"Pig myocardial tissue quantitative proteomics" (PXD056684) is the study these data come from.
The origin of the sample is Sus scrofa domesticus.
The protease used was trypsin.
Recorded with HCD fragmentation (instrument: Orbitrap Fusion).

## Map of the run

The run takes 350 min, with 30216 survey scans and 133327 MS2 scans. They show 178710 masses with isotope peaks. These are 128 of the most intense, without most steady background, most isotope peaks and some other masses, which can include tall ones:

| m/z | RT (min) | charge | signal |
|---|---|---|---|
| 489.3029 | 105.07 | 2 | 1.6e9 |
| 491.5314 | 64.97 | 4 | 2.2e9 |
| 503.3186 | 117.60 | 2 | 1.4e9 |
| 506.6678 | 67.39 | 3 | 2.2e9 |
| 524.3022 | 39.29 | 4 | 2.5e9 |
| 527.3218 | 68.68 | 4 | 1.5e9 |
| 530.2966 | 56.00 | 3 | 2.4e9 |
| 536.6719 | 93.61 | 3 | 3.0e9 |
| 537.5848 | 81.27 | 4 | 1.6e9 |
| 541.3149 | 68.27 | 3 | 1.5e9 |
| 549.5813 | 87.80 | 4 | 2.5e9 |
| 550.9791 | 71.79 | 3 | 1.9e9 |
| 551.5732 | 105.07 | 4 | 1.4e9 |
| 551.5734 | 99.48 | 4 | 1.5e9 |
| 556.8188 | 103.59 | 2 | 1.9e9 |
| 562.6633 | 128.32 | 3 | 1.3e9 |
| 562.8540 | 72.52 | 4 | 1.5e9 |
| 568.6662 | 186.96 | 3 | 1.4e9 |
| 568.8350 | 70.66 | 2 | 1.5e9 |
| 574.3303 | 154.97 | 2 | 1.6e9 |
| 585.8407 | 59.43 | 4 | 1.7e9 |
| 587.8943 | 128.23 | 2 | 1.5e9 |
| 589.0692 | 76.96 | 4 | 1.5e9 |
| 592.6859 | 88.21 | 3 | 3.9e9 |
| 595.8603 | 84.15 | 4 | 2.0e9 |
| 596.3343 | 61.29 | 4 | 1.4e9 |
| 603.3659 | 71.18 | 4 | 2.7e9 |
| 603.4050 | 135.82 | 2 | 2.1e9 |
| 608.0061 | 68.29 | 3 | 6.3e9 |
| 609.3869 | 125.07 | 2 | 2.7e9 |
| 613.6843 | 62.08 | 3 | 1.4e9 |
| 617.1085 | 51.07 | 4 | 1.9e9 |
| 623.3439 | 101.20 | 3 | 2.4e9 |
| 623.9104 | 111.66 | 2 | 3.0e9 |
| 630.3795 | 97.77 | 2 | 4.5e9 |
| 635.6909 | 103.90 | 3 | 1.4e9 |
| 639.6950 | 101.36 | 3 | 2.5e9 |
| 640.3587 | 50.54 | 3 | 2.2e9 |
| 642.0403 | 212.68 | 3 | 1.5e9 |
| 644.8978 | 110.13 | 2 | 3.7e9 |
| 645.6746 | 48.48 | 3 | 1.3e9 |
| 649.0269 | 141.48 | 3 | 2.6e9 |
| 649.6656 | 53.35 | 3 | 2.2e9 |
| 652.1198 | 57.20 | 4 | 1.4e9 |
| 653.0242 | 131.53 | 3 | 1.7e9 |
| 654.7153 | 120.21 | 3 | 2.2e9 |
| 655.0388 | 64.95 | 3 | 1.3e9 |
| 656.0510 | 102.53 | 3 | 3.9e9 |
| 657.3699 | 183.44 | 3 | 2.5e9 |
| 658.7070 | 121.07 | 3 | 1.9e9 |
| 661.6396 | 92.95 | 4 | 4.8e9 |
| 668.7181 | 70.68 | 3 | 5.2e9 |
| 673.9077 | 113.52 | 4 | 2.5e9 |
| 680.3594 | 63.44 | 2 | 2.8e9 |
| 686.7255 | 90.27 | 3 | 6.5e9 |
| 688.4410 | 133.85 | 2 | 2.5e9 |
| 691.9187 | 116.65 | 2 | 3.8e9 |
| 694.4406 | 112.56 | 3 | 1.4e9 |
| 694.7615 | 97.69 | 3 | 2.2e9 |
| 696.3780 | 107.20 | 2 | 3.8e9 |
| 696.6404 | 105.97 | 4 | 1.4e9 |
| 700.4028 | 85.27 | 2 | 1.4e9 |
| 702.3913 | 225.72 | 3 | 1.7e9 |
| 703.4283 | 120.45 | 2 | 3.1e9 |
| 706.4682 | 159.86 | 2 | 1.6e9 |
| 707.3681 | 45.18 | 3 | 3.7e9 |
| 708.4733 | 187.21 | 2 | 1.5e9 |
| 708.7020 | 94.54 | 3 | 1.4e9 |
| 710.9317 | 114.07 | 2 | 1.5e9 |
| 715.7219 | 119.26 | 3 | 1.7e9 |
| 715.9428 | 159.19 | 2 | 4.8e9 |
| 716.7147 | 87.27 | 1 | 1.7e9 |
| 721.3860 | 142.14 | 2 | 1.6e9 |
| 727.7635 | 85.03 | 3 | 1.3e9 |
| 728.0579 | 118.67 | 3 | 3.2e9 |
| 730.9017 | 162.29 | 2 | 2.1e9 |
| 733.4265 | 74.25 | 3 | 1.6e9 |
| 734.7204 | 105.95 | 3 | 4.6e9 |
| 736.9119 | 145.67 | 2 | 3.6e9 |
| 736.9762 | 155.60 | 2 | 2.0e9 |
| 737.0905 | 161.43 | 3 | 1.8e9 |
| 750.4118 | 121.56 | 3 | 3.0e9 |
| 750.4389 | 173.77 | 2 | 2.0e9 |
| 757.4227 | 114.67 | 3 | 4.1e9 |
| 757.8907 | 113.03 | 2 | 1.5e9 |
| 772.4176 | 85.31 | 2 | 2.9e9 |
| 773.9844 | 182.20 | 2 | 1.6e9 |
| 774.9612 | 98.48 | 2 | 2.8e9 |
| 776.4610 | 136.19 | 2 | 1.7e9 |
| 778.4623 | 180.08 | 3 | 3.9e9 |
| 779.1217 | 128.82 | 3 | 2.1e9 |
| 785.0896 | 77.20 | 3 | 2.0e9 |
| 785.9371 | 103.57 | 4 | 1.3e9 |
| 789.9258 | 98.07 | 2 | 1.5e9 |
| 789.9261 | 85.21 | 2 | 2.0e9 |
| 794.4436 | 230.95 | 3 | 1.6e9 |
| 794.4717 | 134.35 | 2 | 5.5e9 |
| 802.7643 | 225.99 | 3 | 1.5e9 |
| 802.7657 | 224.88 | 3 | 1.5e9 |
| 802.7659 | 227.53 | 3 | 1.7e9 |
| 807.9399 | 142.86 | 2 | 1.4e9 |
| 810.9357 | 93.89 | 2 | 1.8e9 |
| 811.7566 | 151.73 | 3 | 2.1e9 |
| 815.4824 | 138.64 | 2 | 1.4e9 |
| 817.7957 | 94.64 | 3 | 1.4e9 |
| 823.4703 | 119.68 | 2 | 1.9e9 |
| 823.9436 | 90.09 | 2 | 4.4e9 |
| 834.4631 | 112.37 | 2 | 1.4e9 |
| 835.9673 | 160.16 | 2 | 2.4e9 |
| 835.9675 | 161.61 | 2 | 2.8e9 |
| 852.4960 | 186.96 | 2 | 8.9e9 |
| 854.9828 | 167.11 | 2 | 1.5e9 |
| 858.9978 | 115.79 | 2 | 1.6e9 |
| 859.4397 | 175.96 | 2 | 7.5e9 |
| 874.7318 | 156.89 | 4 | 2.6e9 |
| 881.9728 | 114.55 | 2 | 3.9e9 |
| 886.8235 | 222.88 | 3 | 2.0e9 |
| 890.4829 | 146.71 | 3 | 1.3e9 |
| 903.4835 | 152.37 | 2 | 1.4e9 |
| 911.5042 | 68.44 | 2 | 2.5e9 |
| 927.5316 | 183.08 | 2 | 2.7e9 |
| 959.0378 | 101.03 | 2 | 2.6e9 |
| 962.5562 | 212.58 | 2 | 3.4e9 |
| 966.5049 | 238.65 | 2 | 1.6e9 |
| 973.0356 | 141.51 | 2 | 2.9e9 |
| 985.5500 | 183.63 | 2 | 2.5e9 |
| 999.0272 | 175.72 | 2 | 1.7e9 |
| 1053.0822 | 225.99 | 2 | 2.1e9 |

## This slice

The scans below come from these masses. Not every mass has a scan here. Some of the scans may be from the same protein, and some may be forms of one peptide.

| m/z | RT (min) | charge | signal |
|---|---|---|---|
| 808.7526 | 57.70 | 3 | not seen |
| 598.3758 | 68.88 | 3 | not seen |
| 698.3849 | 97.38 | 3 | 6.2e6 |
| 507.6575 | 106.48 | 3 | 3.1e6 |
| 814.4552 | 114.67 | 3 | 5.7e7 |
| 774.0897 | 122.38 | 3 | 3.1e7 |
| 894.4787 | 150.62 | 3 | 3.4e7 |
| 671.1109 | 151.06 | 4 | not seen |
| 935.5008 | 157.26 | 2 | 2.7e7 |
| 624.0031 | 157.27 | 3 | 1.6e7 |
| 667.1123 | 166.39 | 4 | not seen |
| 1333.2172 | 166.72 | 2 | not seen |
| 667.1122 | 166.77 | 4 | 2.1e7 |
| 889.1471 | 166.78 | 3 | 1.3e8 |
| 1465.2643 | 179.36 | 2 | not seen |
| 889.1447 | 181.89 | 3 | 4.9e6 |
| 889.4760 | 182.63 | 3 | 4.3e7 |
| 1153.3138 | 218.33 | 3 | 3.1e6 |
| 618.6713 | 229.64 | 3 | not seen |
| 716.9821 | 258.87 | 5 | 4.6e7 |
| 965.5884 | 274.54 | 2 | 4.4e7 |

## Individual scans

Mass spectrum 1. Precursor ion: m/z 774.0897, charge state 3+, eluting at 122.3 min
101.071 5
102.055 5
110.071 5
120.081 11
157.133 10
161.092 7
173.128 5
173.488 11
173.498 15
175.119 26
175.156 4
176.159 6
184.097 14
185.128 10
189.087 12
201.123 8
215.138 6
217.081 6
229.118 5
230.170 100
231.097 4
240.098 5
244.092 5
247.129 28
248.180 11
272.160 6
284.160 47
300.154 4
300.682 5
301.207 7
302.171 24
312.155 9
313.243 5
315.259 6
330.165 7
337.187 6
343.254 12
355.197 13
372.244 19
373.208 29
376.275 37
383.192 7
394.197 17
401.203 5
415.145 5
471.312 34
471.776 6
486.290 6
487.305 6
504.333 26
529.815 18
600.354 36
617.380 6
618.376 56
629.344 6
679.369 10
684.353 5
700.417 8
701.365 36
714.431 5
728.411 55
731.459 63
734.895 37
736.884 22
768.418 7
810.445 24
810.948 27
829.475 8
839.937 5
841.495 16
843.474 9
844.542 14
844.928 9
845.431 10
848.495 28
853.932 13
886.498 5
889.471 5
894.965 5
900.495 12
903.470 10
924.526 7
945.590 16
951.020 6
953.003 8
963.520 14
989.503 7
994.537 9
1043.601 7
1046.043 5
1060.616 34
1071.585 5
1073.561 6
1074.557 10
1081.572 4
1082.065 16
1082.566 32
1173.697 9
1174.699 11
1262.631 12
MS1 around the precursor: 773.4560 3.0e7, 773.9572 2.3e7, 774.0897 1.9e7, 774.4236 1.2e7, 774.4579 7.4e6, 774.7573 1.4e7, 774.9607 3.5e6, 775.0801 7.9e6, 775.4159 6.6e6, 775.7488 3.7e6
Interpreted peaks: y_1 +R at 175.119; y_7 at 848.495; y_8 +D at 963.520; y_11 +PSD at 1262.631; y_12++ +K(tmt) at 810.445; y_15++ +NED at 989.503; b_1 +(tmt)-L at 343.254; b_4 +NED at 701.365; b_5++ +K(tmt) at 529.815; b_8++ +PSD at 679.369; b_9++ +D at 736.884; b_11++ +FS at 853.932; b_12++ +V at 903.470; b_13++ +V at 953.003; b_15++ +LQ at 1073.561; b_11-H2O++ at 844.928; a_1 at 315.259; prec-NH3+++ at 768.418; internal-PSDD at 415.145; imm(Q) at 101.071; imm(E) at 102.055; imm(F) at 120.081; intact tag at 230.170; y_12++ iso1 at 810.948; b_11-H2O++ iso1 at 845.431
Best match: (tmt)-LNEDK(tmt)PSDDFSVVLQR (99%)

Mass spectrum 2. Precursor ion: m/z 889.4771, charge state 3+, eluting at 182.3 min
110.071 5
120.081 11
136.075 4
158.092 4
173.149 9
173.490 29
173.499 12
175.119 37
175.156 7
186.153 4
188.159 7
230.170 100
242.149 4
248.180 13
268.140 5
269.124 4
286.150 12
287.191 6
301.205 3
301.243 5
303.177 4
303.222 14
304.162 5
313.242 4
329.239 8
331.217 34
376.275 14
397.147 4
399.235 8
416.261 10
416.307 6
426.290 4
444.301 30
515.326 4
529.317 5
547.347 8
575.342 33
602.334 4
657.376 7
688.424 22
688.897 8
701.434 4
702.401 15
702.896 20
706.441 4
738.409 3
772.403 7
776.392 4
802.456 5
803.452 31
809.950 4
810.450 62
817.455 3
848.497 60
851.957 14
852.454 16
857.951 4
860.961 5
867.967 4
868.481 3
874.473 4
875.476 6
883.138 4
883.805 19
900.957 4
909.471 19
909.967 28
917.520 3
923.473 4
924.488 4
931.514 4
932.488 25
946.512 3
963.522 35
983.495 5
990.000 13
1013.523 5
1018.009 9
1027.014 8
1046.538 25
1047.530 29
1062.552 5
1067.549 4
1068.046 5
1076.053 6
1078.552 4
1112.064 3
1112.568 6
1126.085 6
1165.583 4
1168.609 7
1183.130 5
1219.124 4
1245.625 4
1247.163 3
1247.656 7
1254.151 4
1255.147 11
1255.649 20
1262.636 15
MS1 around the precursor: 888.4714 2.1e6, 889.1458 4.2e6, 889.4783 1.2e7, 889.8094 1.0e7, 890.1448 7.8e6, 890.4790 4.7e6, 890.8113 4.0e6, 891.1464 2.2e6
Against scan 1, the neutral mass is about 346.16 Da heavier. The peaks in common include scan 1's y_1, y_7, y_8, y_11 and y_12++. Moved by the same mass, divided by the ion's charge: scan 1's b_4 to 1047.530 (b_7 here), b_5++ to 702.896 (b_8++ here), b_8++ to 852.454 (b_11++ here), b_9++ to 909.967 (b_12++ here), b_11++ to 1027.014 (b_14++ here).
Interpreted peaks: y_1 +R at 175.119; y_2 +Q at 303.177; y_3 +L at 416.261; y_4 +V at 515.326; y_6 +SV at 701.434; y_7 +F at 848.497; y_8 +D at 963.522; y_9 +D at 1078.552; y_10 +S at 1165.583; y_11 +P at 1262.636; y_12++ +K(tmt) at 810.450; y_13++ +D at 867.967; y_15++ +N(deam)E at 990.000; y_16++ +L at 1046.538; y_17++ +M at 1112.064; y_18++ +L at 1168.609; b_1 +(tmt)-T at 331.217; b_2 +L at 444.301; b_3 +M at 575.342; b_4 +L at 688.424; b_5 +N(deam) at 803.452; b_6 +E at 932.488; b_7 +D at 1047.530; b_8++ +K(tmt) at 702.896; b_11++ +PSD at 852.454; b_12++ +D at 909.967; b_13++ +F at 983.495; b_14++ +S at 1027.014; b_16++ +VV at 1126.085; y_1-NH3 at 158.092; y_2-NH3 at 286.150; y_3-NH3 at 399.235; y_14-H2O++ at 923.473; b_2-H2O at 426.290; b_12-H2O++ at 900.957; b_14-H2O++ at 1018.009; b_15-H2O++ at 1067.549; b_15-NH3++ at 1068.046; a_1 at 303.222; a_2 at 416.307; a_3 at 547.347; prec-NH3+++ at 883.805; internal-LQ at 242.149; internal-EDK(tmt) at 602.334; internal-DK(tmt)PS at 657.376; imm(F) at 120.081; intact tag at 230.170; y_17++ iso1 at 1112.568
Best match: (tmt)-TLMLN(deam)EDK(tmt)PSDDFSVVLQR (99%)

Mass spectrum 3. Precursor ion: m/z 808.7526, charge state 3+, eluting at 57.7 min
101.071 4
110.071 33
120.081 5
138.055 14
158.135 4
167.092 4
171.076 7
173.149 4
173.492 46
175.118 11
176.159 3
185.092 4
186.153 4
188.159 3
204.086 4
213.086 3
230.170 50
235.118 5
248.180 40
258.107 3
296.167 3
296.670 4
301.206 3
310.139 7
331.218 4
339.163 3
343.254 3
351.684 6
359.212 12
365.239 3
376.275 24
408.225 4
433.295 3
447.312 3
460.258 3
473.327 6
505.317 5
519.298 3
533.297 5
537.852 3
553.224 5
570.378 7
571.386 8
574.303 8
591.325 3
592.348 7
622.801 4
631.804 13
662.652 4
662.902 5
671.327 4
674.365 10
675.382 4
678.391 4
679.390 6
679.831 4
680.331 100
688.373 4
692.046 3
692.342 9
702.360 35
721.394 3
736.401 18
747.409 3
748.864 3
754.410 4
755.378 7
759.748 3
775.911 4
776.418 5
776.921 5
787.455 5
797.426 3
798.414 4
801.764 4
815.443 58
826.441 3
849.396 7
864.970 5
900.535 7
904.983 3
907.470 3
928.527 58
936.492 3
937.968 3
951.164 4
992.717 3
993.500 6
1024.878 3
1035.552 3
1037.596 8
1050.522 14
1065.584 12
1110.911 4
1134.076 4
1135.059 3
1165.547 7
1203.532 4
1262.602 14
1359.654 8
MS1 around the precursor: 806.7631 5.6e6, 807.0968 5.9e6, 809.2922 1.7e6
Interpreted peaks: y_1 +K(tmt) at 376.275; y_2 +E at 505.317; y_3 +S at 592.348; y_5 +GS at 736.401; y_8 +GEA at 993.500; y_9 +G at 1050.522; y_10 +D at 1165.547; y_11 +P at 1262.602; y_11++ at 631.804; y_12 +P at 1359.654; y_12++ at 680.331; y_13++ +H at 748.864; b_1 +(tmt)-E at 359.212; b_2 +T at 460.258; b_3 +N at 574.303; b_4 +Q at 702.360; b_5 +L at 815.443; b_6 +L at 928.527; b_7 +H at 1065.584; b_7++ at 533.297; y_11-H2O++ at 622.801; y_12-H2O++ at 671.327; b_5-H2O at 797.426; b_5-NH3 at 798.414; a_1 at 331.218; a_4 at 674.365; a_6 at 900.535; a_7 at 1037.596; internal-PD-CO at 185.092; internal-PD at 213.086; internal-HP at 235.118; internal-GEA at 258.107; internal-PPD at 310.139; internal-PPDGGE at 553.224; imm(Q) at 101.071; imm(H) at 110.071; intact tag at 230.170
Best match: (tmt)-ETNQLLHPPDGGEAGSSEK(tmt) (99%)

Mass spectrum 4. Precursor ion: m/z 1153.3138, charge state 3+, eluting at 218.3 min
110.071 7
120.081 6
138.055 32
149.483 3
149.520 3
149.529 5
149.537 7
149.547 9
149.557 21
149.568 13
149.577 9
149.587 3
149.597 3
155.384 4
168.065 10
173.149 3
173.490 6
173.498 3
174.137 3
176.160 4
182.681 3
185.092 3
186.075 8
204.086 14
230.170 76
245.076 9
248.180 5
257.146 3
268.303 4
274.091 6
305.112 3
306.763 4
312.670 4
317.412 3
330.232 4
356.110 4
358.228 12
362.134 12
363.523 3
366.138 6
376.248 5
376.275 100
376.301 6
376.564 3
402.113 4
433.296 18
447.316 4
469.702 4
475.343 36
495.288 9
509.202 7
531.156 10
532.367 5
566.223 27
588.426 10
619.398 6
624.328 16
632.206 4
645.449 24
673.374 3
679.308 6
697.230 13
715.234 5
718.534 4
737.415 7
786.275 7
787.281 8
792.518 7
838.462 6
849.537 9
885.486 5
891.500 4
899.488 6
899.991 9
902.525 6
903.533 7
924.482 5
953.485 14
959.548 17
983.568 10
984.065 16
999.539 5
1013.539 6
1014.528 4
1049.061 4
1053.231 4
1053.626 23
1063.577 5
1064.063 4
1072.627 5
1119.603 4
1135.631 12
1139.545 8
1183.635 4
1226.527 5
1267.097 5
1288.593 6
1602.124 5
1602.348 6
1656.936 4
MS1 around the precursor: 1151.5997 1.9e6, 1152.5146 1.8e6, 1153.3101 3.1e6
Interpreted peaks: y_1 +K(tmt) at 376.275; y_2 +G at 433.296; y_3 +V at 532.367; y_4 +S at 619.398; y_6 +PW at 902.525; y_7 +G at 959.548; y_8 +L at 1072.627; b_1 +(tmt)-Q at 358.228; b_2 +H at 495.288; b_3 +E at 624.328; b_3++ at 312.670; b_4 +I at 737.415; b_5 +T at 838.462; b_6 +D at 953.485; b_8 +GE at 1139.545; b_12++ at 899.488; b_14++ +PM at 1013.539; b_16++ +VL at 1119.603; y_6-NH3 at 885.486; a_1 at 330.232; imm(H) at 110.071; imm(F) at 120.081; intact tag at 230.170; b_12++ iso1 at 899.991; y_6 iso1 at 903.533
Best match: (tmt)-QHEITDGEITSK(tmt)PMVLFLGPWSVGK(tmt) isolated at M+1 (99%)

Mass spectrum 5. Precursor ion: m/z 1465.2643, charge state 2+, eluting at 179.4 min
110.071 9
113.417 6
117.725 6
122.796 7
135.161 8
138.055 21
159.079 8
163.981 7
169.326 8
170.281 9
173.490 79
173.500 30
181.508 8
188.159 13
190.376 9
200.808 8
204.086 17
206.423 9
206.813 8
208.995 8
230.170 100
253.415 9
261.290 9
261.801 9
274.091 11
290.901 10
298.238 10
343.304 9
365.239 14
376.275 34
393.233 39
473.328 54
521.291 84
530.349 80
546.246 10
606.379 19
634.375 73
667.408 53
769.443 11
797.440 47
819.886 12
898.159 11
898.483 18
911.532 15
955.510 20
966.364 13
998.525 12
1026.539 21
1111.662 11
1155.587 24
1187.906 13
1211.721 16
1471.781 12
Interpreted peaks: y_1 +K(tmt) at 376.275; y_2 +P at 473.328; y_3 +G at 530.349; y_4 +H at 667.408; y_6 +LM at 911.532; b_1 +(tmt)-Y at 393.233; b_2 +Q at 521.291; b_3 +L at 634.375; b_4 +Y at 797.440; b_5 +T at 898.483; b_6 +G at 955.510; b_7 +A at 1026.539; b_8 +E at 1155.587; a_1 at 365.239; a_3 at 606.379; a_4 at 769.443; imm(H) at 110.071; intact tag at 230.170
Best match: (tmt)-YQLYTGAEPTTSEFTVLMHGPK(tmt) isolated at M+1 (99%)

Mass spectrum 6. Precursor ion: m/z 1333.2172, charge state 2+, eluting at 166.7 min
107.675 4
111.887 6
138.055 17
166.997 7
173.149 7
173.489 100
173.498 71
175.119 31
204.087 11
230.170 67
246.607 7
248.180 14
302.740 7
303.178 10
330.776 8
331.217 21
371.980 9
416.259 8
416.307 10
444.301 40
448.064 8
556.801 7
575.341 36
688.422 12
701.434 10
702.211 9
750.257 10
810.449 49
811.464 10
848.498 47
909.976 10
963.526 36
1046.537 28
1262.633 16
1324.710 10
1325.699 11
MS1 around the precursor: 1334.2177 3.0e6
Relative to scan 2, the neutral mass is about 0.99 Da lighter. The peaks in common include that scan's y_1, y_2, y_3, y_6, y_7, y_8, y_11 and y_12++. Shifted by that mass: that scan's b_7 to 1046.537.
Interpreted peaks: y_1 +R at 175.119; y_2 +Q at 303.178; y_3 +L at 416.259; y_6 +SVV at 701.434; y_7 +F at 848.498; y_8 +D at 963.526; y_11 +PSD at 1262.633; y_12++ +K(tmt) at 810.449; b_1 +(tmt)-T at 331.217; b_2 +L at 444.301; b_3 +M at 575.341; b_4 +L at 688.422; b_7 +NED at 1046.537; a_2 at 416.307; prec-NH3++ at 1324.710; intact tag at 230.170
Best match: (tmt)-TLMLNEDK(tmt)PSDDFSVVLQR (99%)

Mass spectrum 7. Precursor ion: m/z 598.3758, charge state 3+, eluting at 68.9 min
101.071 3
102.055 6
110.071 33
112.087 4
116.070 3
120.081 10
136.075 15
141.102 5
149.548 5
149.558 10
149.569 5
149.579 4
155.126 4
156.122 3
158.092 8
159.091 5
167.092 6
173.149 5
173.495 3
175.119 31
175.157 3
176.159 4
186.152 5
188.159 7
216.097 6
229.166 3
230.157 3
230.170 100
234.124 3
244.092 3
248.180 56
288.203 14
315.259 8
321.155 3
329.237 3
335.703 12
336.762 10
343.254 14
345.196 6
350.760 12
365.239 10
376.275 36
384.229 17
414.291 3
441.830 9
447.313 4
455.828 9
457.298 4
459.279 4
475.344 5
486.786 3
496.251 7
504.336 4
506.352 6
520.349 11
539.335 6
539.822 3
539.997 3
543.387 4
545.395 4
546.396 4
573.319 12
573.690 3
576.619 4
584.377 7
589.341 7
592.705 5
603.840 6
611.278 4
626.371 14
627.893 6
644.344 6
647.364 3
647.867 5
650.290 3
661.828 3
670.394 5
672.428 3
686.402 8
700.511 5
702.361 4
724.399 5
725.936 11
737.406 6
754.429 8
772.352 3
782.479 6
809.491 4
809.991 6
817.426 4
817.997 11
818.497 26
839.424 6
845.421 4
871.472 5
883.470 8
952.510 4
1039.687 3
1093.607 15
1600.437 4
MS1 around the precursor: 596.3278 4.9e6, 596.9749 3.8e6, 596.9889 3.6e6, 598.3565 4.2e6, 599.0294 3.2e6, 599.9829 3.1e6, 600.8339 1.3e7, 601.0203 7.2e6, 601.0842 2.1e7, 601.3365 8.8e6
Interpreted peaks: y_1 +K(tmt) at 376.275; y_2 +Y at 539.335; y_3 +S at 626.371; y_4 +Q at 754.429; y_5 +E at 883.470; y_7 +PL at 1093.607; y_8++ +K(tmt) at 725.936; b_1 +(tmt)-I at 343.254; b_2 +K(tmt) at 700.511; b_2++ at 350.760; b_4++ +PL at 455.828; b_5 +E at 1039.687; b_5++ at 520.349; b_6++ +Q at 584.377; b_7++ +S at 627.893; y_4-NH3 at 737.406; b_4-NH3++ at 447.313; a_1 at 315.259; prec-NH3+++ at 592.705; imm(Q) at 101.071; imm(E) at 102.055; imm(Y) at 136.075; intact tag at 230.170
Best match: (tmt)-IK(tmt)PLEQSYK(tmt) (99%)

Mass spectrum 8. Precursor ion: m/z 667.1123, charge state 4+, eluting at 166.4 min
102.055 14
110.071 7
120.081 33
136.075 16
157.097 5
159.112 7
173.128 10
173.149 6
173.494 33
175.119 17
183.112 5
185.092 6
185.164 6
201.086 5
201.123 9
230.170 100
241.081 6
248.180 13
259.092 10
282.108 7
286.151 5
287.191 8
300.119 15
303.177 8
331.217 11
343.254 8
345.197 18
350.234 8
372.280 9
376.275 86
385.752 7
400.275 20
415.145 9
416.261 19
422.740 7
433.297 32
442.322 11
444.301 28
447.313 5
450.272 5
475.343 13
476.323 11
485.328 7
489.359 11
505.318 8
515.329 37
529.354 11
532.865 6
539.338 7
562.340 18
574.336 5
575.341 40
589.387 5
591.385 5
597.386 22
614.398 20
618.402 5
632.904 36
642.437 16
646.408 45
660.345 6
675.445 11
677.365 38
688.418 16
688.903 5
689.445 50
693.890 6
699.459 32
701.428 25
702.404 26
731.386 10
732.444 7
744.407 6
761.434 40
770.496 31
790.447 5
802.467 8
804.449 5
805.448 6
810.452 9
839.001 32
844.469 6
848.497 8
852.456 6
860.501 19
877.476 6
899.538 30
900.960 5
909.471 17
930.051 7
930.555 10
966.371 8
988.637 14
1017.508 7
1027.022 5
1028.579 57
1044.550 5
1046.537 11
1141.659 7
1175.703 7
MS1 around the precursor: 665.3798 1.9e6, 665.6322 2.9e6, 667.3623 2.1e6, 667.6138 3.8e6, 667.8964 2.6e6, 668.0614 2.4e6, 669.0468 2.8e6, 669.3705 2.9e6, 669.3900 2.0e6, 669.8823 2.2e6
The same neutral mass as scan 6, in a different charge state and at about the same time. Shared peaks include scan 6's b_4, b_7, y_1, y_2, y_3, y_6, y_7 and y_12++.
Interpreted peaks: y_1 +R at 175.119; y_2 +Q at 303.177; y_3 +L at 416.261; y_4 +V at 515.329; y_5 +V at 614.398; y_6 +S at 701.428; y_7 +F at 848.497; y_12++ at 810.452; b_1 +(tmt)-T at 331.217; b_2 +L at 444.301; b_3 +M at 575.341; b_4 +L at 688.418; b_5 +N at 802.467; b_7 +ED at 1046.537; b_8++ +K(tmt) at 702.404; b_12++ at 909.471; y_2-NH3 at 286.151; b_8-NH3++ at 693.890; b_12-NH3++ at 900.960; b_14-H2O++ at 1017.508; internal-PSD-H2O at 282.108; internal-PSD at 300.119; internal-PSDD at 415.145; imm(E) at 102.055; imm(F) at 120.081; intact tag at 230.170
Best match: (tmt)-TLMLNEDK(tmt)PSDDFSVVLQR (99%)

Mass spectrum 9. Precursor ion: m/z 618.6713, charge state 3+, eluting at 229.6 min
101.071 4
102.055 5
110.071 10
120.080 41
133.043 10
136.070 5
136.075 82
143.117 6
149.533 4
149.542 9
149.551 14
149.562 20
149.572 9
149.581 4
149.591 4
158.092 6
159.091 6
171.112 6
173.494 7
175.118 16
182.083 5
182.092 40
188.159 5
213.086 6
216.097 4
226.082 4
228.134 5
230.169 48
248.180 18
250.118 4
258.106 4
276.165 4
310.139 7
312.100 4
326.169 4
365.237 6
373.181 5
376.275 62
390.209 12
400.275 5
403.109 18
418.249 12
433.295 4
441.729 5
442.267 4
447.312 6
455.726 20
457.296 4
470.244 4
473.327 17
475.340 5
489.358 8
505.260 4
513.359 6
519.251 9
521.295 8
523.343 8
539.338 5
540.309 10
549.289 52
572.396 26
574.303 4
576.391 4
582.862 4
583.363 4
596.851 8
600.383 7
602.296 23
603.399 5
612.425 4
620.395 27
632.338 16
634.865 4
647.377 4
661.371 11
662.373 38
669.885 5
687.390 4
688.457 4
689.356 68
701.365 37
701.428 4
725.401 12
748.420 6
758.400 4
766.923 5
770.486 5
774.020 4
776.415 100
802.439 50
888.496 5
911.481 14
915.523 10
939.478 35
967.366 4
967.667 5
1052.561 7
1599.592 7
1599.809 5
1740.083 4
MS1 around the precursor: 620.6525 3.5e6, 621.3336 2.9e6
Interpreted peaks: y_1 +R at 175.118; y_2 +T at 276.165; y_3 +N at 390.209; y_4 +E at 519.251; y_5 +L at 632.338; y_6 +G at 689.356; y_7 +L at 802.439; y_8 +L at 915.523; b_2 +(tmt)-ST at 418.249; b_3 +M at 549.289; b_4 +I at 662.373; b_5 +N at 776.415; b_6 +Y at 939.478; b_7 +L at 1052.561; y_1-NH3 at 158.092; y_3-NH3 at 373.181; b_5-H2O at 758.400; a_3 at 521.295; a_5 at 748.420; a_6 at 911.481; internal-LG-CO at 143.117; internal-LG at 171.112; internal-NT at 216.097; internal-IN at 228.134; imm(E) at 102.055; imm(Y) at 136.075; intact tag at 230.169
Best match: (tmt)-STMINYLLGLENTR (99%)

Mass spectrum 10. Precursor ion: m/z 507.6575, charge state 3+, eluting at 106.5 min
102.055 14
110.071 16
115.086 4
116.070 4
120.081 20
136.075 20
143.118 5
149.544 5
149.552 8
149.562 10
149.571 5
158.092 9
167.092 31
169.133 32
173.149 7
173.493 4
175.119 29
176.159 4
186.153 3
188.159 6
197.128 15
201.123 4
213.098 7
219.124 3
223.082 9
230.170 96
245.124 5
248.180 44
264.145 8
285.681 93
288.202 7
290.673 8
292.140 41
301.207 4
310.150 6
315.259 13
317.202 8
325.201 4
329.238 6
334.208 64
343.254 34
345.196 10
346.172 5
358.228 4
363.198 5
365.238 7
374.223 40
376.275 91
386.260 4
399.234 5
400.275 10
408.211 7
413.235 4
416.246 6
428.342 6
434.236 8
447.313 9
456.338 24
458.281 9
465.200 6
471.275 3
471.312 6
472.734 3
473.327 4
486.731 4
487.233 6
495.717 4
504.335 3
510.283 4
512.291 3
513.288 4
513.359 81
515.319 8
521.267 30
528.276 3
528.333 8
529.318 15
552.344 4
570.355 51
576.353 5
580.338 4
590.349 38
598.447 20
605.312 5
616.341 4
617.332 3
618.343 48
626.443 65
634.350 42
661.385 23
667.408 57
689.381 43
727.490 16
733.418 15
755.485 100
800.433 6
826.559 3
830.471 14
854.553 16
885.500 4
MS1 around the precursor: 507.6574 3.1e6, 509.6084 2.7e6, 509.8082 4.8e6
Interpreted peaks: y_1 +K(tmt) at 376.275; y_2 +H(cam) at 570.355; y_2++ at 285.681; y_3 +P at 667.408; y_3++ at 334.208; b_1 +(tmt)-L at 343.254; b_2 +I at 456.338; b_3 +G at 513.359; b_4 +I at 626.443; b_5 +E at 755.485; b_6 +V at 854.553; y_2-H2O at 552.344; a_1 at 315.259; a_2 at 428.342; a_4 at 598.447; a_5 at 727.490; a_6 at 826.559; internal-VP-CO at 169.133; internal-VP at 197.128; internal-PH(cam)-CO at 264.145; internal-PH(cam) at 292.140; imm(E) at 102.055; imm(H) at 110.071; intact tag at 230.170
Best match: (tmt)-LIGIEVPH(cam)K(tmt) (90%)

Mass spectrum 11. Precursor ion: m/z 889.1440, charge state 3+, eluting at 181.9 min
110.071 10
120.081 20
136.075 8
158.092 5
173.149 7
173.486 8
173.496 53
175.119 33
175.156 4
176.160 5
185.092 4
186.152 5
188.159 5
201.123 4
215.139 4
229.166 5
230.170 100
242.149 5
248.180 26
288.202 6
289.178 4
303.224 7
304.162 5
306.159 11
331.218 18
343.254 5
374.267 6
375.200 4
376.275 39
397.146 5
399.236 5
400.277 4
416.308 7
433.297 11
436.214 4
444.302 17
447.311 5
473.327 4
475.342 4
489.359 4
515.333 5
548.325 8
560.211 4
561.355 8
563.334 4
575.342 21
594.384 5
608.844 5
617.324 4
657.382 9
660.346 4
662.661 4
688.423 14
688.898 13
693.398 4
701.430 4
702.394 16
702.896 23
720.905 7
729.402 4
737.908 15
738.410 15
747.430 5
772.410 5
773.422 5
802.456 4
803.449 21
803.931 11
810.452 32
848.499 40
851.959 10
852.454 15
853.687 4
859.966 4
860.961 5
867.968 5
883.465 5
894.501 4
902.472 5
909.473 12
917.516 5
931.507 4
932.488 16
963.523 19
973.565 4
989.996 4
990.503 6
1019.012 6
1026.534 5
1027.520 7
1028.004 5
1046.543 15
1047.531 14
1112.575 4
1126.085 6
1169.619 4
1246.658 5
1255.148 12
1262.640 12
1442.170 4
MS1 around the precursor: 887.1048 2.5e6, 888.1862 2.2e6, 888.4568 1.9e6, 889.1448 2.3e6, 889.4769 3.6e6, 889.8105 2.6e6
Same neutral mass as scan 6, in a different charge state, but 15 min later. The peaks in common include scan 6's b_4, b_7, y_1, y_6, y_7, y_8, y_11 and y_12++.
Interpreted peaks: y_1 +R at 175.119; y_4 +VLQ at 515.333; y_6 +SV at 701.430; y_7 +F at 848.499; y_8 +D at 963.523; y_11 +PSD at 1262.640; y_12++ +K(tmt) at 810.452; y_13++ +D at 867.968; y_14++ +E at 932.488; b_1 +(tmt)-T at 331.218; b_2 +L at 444.302; b_3 +M at 575.342; b_4 +L at 688.423; b_6 +NE at 931.507; b_7 +D at 1046.543; b_8++ +K(tmt) at 702.394; b_11++ +PSD at 851.959; b_12++ +D at 909.473; b_14++ +FS at 1026.534; y_1-NH3 at 158.092; y_3-NH3 at 399.236; b_8-H2O++ at 693.398; a_1 at 303.224; a_2 at 416.308; prec-NH3+++ at 883.465; internal-DK(tmt)PS at 657.382; imm(F) at 120.081; intact tag at 230.170; b_8++ iso1 at 702.896; b_11++ iso1 at 852.454
Best match: (tmt)-TLMLNEDK(tmt)PSDDFSVVLQR (98%)

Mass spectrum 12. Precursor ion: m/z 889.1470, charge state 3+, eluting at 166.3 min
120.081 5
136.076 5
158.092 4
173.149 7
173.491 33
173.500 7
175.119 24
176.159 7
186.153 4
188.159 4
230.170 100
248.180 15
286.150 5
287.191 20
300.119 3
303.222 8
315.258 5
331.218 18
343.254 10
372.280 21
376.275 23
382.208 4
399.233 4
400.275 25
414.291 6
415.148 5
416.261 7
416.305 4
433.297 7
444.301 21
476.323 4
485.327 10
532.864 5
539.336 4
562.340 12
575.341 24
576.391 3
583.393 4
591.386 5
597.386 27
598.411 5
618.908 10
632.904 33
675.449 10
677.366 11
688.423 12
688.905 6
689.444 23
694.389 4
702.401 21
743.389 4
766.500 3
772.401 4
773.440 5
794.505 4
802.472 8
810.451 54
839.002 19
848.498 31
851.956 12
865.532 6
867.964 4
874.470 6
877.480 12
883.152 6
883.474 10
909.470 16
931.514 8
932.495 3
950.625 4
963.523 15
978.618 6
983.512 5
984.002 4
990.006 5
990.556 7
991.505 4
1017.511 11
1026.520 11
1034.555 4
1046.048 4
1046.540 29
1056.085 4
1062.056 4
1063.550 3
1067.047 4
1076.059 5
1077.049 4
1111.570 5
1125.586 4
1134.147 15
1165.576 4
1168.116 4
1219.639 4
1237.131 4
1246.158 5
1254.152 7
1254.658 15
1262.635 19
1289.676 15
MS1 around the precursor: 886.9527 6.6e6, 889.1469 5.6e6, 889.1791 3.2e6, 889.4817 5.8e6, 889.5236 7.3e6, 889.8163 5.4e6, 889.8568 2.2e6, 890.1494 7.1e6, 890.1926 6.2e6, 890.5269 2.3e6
Same neutral mass as scan 6, at another charge and at about the same time. The peaks in common include that scan's b_4, b_7, y_1, y_3, y_7, y_8, y_11 and y_12++.
Interpreted peaks: y_1 +R at 175.119; y_3 +LQ at 416.261; y_7 at 848.498; y_8 +D at 963.523; y_10 +SD at 1165.576; y_11 +P at 1262.635; y_12++ +K(tmt) at 810.451; y_13++ +D at 867.964; y_16++ +LNE at 1046.048; y_17++ +M at 1111.570; y_18++ +L at 1168.116; b_1 +(tmt)-T at 331.218; b_2 +L at 444.301; b_3 +M at 575.341; b_4 +L at 688.423; b_5 +N at 802.472; b_6 +E at 931.514; b_7 +D at 1046.540; b_8++ +K(tmt) at 702.401; b_11++ +PSD at 851.956; b_12++ +D at 909.470; b_14++ +FS at 1026.520; b_15++ +V at 1076.059; b_16++ +V at 1125.586; b_18++ +LQ at 1246.158; y_1-NH3 at 158.092; y_2-NH3 at 286.150; y_3-NH3 at 399.233; b_14-H2O++ at 1017.511; b_15-H2O++ at 1067.047; a_1 at 303.222; a_2 at 416.305; prec-NH3+++ at 883.474; internal-PSD at 300.119; internal-PSDD at 415.148; imm(F) at 120.081; intact tag at 230.170
Best match: (tmt)-TLMLNEDK(tmt)PSDDFSVVLQR (99%)
Probable second peptide in the scan: (tmt)-GIPPK(tmt)IEALPSDISIDEGK(tmt) (3+), giving y_1 at 376.275; b_2 at 400.275; y_2 at 433.297; y_3 at 562.340; y_4 at 677.366; y_6 at 877.480; y_10 at 1289.676

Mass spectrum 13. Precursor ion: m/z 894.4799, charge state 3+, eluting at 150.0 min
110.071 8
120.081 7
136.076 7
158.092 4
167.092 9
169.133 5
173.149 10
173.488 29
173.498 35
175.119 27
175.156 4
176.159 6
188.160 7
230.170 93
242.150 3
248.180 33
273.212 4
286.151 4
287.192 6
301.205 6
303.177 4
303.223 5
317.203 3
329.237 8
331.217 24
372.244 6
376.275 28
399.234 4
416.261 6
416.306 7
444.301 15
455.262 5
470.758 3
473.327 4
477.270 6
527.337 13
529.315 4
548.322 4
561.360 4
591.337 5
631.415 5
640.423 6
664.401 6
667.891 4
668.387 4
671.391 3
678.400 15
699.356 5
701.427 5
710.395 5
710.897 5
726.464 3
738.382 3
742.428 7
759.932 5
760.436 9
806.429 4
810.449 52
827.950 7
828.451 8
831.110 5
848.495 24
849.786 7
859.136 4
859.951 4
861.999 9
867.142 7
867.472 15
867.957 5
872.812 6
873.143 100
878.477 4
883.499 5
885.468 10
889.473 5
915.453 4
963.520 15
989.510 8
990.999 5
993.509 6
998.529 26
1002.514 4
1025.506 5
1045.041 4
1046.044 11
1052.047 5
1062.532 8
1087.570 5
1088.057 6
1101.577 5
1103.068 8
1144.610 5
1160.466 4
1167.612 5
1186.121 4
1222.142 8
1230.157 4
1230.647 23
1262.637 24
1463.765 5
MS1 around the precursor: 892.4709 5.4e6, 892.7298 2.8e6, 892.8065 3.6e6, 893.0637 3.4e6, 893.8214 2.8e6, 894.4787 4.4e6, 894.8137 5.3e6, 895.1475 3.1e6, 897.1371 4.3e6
Compared with scan 8, the neutral mass is about 16.00 Da heavier. Shared peaks include that scan's b_1, b_2, y_1, y_2, y_3, y_6, y_7 and y_12++. Moved by the same mass, divided by the ion's charge: scan 8's b_3 to 591.337, b_7 to 1062.532, b_8++ to 710.395.
Interpreted peaks: y_1 +R at 175.119; y_2 +Q at 303.177; y_3 +L at 416.261; y_6 +SVV at 701.427; y_7 +F at 848.495; y_8 +D at 963.520; y_11 +PSD at 1262.637; y_12++ +K(tmt) at 810.449; y_13++ +D at 867.957; y_15++ +NE at 989.510; y_16++ +L at 1046.044; b_1 +(tmt)-T at 331.217; b_2 +L at 444.301; b_3 +M(ox) at 591.337; b_7 at 1062.532; b_8++ +K(tmt) at 710.395; b_11++ +PSD at 859.951; b_13++ +DF at 990.999; y_1-NH3 at 158.092; y_2-NH3 at 286.151; y_3-NH3 at 399.234; b_3-CH4SO at 527.337; b_4-CH4SO at 640.423; b_7-CH4SO at 998.529; b_14-H2O++ at 1025.506; a_1 at 303.223; a_2 at 416.306; prec-CH4SO+++ at 873.143; imm(F) at 120.081; intact tag at 230.170; b_8++ iso1 at 710.897
Best match: (tmt)-TLM(ox)LNEDK(tmt)PSDDFSVVLQR (99%)

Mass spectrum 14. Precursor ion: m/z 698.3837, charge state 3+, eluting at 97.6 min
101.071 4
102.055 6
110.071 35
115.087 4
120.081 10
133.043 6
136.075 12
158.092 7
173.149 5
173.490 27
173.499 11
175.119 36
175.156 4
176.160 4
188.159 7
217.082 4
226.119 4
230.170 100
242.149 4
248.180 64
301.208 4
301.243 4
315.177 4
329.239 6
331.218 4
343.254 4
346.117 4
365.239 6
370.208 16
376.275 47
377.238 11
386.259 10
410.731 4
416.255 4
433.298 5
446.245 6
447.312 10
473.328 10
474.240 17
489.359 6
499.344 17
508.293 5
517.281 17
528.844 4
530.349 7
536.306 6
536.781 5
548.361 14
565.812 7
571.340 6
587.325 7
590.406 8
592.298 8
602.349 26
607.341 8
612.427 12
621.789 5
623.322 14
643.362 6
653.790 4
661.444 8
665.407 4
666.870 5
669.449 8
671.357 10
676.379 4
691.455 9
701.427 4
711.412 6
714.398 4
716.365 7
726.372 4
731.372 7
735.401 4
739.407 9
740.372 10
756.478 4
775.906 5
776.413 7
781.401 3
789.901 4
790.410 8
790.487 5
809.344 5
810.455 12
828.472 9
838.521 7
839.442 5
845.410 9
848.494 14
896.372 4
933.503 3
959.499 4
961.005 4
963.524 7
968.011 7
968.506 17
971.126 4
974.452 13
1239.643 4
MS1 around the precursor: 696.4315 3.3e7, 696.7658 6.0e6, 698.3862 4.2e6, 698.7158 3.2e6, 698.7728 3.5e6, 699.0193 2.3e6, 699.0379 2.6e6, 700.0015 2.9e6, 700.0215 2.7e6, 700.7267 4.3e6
Against scan 1, the neutral mass is about 227.12 Da lighter. Recurring here: scan 1's y_1, y_7, y_8 and y_12++. Moved by the same mass, divided by the ion's charge: scan 1's b_4 to 474.240 (b_2 here), b_8++ to 565.812 (b_6++ here), b_9++ to 623.322 (b_7++ here), b_11++ to 740.372 (b_9++ here), b_12++ to 789.901 (b_10++ here).
Interpreted peaks: y_1 +R at 175.119; y_3 +LQ at 416.255; y_6 +SVV at 701.427; y_7 +F at 848.494; y_8 +D at 963.524; y_12++ at 810.455; b_2 +(tmt)-ED at 474.240; b_5++ +K(tmt)PS at 508.293; b_6++ +D at 565.812; b_7++ +D at 623.322; b_9++ +FS at 740.372; b_10++ +V at 789.901; b_11++ +V at 839.442; y_1-NH3 at 158.092; b_9-H2O++ at 731.372; b_10-NH3++ at 781.401; a_1 at 331.218; a_2 at 446.245; imm(Q) at 101.071; imm(E) at 102.055; imm(F) at 120.081; intact tag at 230.170
Best match: (tmt)-EDK(tmt)PSDDFSVVLQR (99%)

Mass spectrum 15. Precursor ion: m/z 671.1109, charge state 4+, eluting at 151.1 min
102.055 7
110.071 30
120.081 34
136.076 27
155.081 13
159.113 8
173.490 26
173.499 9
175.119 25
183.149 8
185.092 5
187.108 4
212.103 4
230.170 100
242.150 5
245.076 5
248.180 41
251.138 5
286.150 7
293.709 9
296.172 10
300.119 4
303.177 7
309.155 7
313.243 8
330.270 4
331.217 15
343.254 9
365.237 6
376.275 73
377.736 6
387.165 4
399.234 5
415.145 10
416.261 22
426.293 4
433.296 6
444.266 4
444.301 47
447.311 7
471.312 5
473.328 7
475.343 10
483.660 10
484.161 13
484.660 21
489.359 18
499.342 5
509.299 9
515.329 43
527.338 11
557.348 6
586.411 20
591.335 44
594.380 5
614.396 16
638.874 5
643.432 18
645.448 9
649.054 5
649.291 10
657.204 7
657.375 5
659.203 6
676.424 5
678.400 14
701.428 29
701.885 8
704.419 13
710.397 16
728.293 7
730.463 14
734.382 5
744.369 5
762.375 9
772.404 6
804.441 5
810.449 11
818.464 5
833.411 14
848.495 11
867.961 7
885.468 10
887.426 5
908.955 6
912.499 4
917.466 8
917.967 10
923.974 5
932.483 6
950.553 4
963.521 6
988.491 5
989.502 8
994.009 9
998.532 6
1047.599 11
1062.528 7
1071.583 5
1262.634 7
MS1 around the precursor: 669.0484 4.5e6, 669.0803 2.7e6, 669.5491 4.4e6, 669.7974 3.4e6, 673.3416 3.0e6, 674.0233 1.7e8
The same neutral mass as scan 13, in a different charge state. Recurring here: scan 13's y_3, y_6, y_7, y_8, y_11, y_12++, y_13++ and y_15++.
Interpreted peaks: y_1 +R at 175.119; y_2 +Q at 303.177; y_3 +L at 416.261; y_4 +V at 515.329; y_5 +V at 614.396; y_6 +S at 701.428; y_7 +F at 848.495; y_8 +D at 963.521; y_11 +PSD at 1262.634; y_12++ +K(tmt) at 810.449; y_13++ +D at 867.961; y_14++ +E at 932.483; y_15++ +N at 989.502; b_1 +(tmt)-T at 331.217; b_2 +L at 444.301; b_3 +M(ox) at 591.335; b_4 +L at 704.419; b_5 +N at 818.464; b_7 +ED at 1062.528; b_8++ +K(tmt) at 710.397; b_12++ at 917.466; y_2-NH3 at 286.150; y_3-NH3 at 399.234; y_14-NH3++ at 923.974; b_2-H2O at 426.293; b_3-CH4SO at 527.338; b_7-CH4SO at 998.532; b_8-NH3++ at 701.885; b_12-NH3++ at 908.955; a_4 at 676.424; internal-PSD at 300.119; internal-PSDD at 415.145; internal-DK(tmt)PS at 657.375; imm(E) at 102.055; imm(F) at 120.081; intact tag at 230.170; b_12++ iso1 at 917.967
Best match: (tmt)-TLM(ox)LNEDK(tmt)PSDDFSVVLQR (99%)

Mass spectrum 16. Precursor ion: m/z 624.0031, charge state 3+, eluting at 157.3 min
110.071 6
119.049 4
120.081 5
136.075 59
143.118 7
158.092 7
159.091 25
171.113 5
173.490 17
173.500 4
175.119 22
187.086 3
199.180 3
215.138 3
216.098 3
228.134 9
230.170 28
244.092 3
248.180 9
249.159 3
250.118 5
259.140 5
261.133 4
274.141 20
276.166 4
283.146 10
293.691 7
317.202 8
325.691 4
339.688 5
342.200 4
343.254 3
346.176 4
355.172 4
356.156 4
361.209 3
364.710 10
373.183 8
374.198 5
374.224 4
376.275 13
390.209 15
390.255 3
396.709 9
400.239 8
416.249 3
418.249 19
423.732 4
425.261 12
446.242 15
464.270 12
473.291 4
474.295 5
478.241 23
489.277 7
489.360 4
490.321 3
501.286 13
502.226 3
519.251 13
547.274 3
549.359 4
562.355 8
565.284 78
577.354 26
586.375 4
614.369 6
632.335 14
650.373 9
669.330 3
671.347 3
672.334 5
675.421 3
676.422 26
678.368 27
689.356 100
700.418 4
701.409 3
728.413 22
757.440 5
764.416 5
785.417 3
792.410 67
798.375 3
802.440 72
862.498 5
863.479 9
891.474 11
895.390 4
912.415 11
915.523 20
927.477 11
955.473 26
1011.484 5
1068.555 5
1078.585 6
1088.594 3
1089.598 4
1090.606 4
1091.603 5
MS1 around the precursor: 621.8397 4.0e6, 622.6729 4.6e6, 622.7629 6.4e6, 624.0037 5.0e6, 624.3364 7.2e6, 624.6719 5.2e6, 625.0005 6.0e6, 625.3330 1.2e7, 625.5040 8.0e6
Relative to scan 9, this peptide measures about 16.00 Da heavier. Shared peaks include that scan's y_1, y_2, y_3, y_4, y_5, y_6, y_7 and y_8. Shifted by that mass: scan 9's b_3 to 565.284, b_4 to 678.368, b_5 to 792.410, b_6 to 955.473, b_7 to 1068.555.
Interpreted peaks: y_1 +R at 175.119; y_2 +T at 276.166; y_3 +N at 390.209; y_4 +E at 519.251; y_5 +L at 632.335; y_6 +G at 689.356; y_7 +L at 802.440; y_8 +L at 915.523; y_9 +Y at 1078.585; b_1 +(tmt)-S at 317.202; b_2 +T at 418.249; b_3 +M(ox) at 565.284; b_4 +I at 678.368; b_5 +N at 792.410; b_6 +Y at 955.473; b_7 +L at 1068.555; y_1-NH3 at 158.092; y_2-NH3 at 259.140; y_3-NH3 at 373.183; y_4-NH3 at 502.226; y_6-H2O at 671.347; y_6-NH3 at 672.334; y_7-NH3 at 785.417; b_2-H2O at 400.239; b_3-CH4SO at 501.286; b_3-H2O at 547.274; b_4-CH4SO at 614.369; b_5-CH4SO at 728.413; b_6-CH4SO at 891.474; a_2 at 390.255; a_4 at 650.373; a_5 at 764.416; a_6 at 927.477; internal-LG-CO at 143.118; internal-LG at 171.113; internal-NT at 216.098; internal-IN at 228.134; internal-EN at 244.092; imm(Y) at 136.075; intact tag at 230.170
Best match: (tmt)-STM(ox)INYLLGLENTR (99%)
Probable second peptide in the scan: (tmt)-SFLVWVNEEDHLR (3+), giving y_3 at 425.261; b_2 at 464.270; b_3 at 577.354; y_5 at 669.330; b_4 at 676.422; y_6 at 798.375; b_5 at 862.498; y_7 at 912.415; y_8 at 1011.484

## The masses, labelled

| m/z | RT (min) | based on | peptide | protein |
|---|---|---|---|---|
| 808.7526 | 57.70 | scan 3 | (tmt)-ETNQLLHPPDGGEAGSSEK(tmt) | SRL |
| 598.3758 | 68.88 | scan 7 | (tmt)-IK(tmt)PLEQSYK(tmt) | SRL |
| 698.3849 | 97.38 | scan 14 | (tmt)-EDK(tmt)PSDDFSVVLQR | SRL |
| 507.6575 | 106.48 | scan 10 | (tmt)-LIGIEVPH(cam)K(tmt) | SRL |
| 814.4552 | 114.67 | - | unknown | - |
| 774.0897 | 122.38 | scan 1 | (tmt)-LNEDK(tmt)PSDDFSVVLQR | SRL |
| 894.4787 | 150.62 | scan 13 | (tmt)-TLM(ox)LNEDK(tmt)PSDDFSVVLQR | SRL |
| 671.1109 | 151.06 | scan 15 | (tmt)-TLM(ox)LNEDK(tmt)PSDDFSVVLQR | SRL |
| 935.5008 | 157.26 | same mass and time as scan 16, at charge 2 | (tmt)-STM(ox)INYLLGLENTR | SRL |
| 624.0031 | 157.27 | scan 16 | (tmt)-STM(ox)INYLLGLENTR | SRL |
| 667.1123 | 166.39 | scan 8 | (tmt)-TLMLNEDK(tmt)PSDDFSVVLQR | SRL |
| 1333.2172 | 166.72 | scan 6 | (tmt)-TLMLNEDK(tmt)PSDDFSVVLQR | SRL |
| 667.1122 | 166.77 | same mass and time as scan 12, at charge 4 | (tmt)-TLMLNEDK(tmt)PSDDFSVVLQR | SRL |
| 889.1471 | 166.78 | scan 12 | (tmt)-TLMLNEDK(tmt)PSDDFSVVLQR | SRL |
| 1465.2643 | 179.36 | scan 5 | (tmt)-YQLYTGAEPTTSEFTVLMHGPK(tmt) isolated at M+1 | SRL |
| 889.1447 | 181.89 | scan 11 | (tmt)-TLMLNEDK(tmt)PSDDFSVVLQR | SRL |
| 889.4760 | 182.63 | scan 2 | (tmt)-TLMLN(deam)EDK(tmt)PSDDFSVVLQR | SRL |
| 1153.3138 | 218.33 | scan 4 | (tmt)-QHEITDGEITSK(tmt)PMVLFLGPWSVGK(tmt) isolated at M+1 | SRL |
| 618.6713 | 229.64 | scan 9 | (tmt)-STMINYLLGLENTR | SRL |
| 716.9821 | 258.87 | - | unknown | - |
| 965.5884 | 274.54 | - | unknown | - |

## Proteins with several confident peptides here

- Scans 1, 2, 3, 4, 5, 6, 7, 8, 9, 10, 11, 12, 13, 14, 15 and 16: 9 peptides of Sarcalumenin (SRL, F1RK48). These scans cover residues 63-81, 372-390, 399-407, 413-473 and 504-512 of its 804 residues.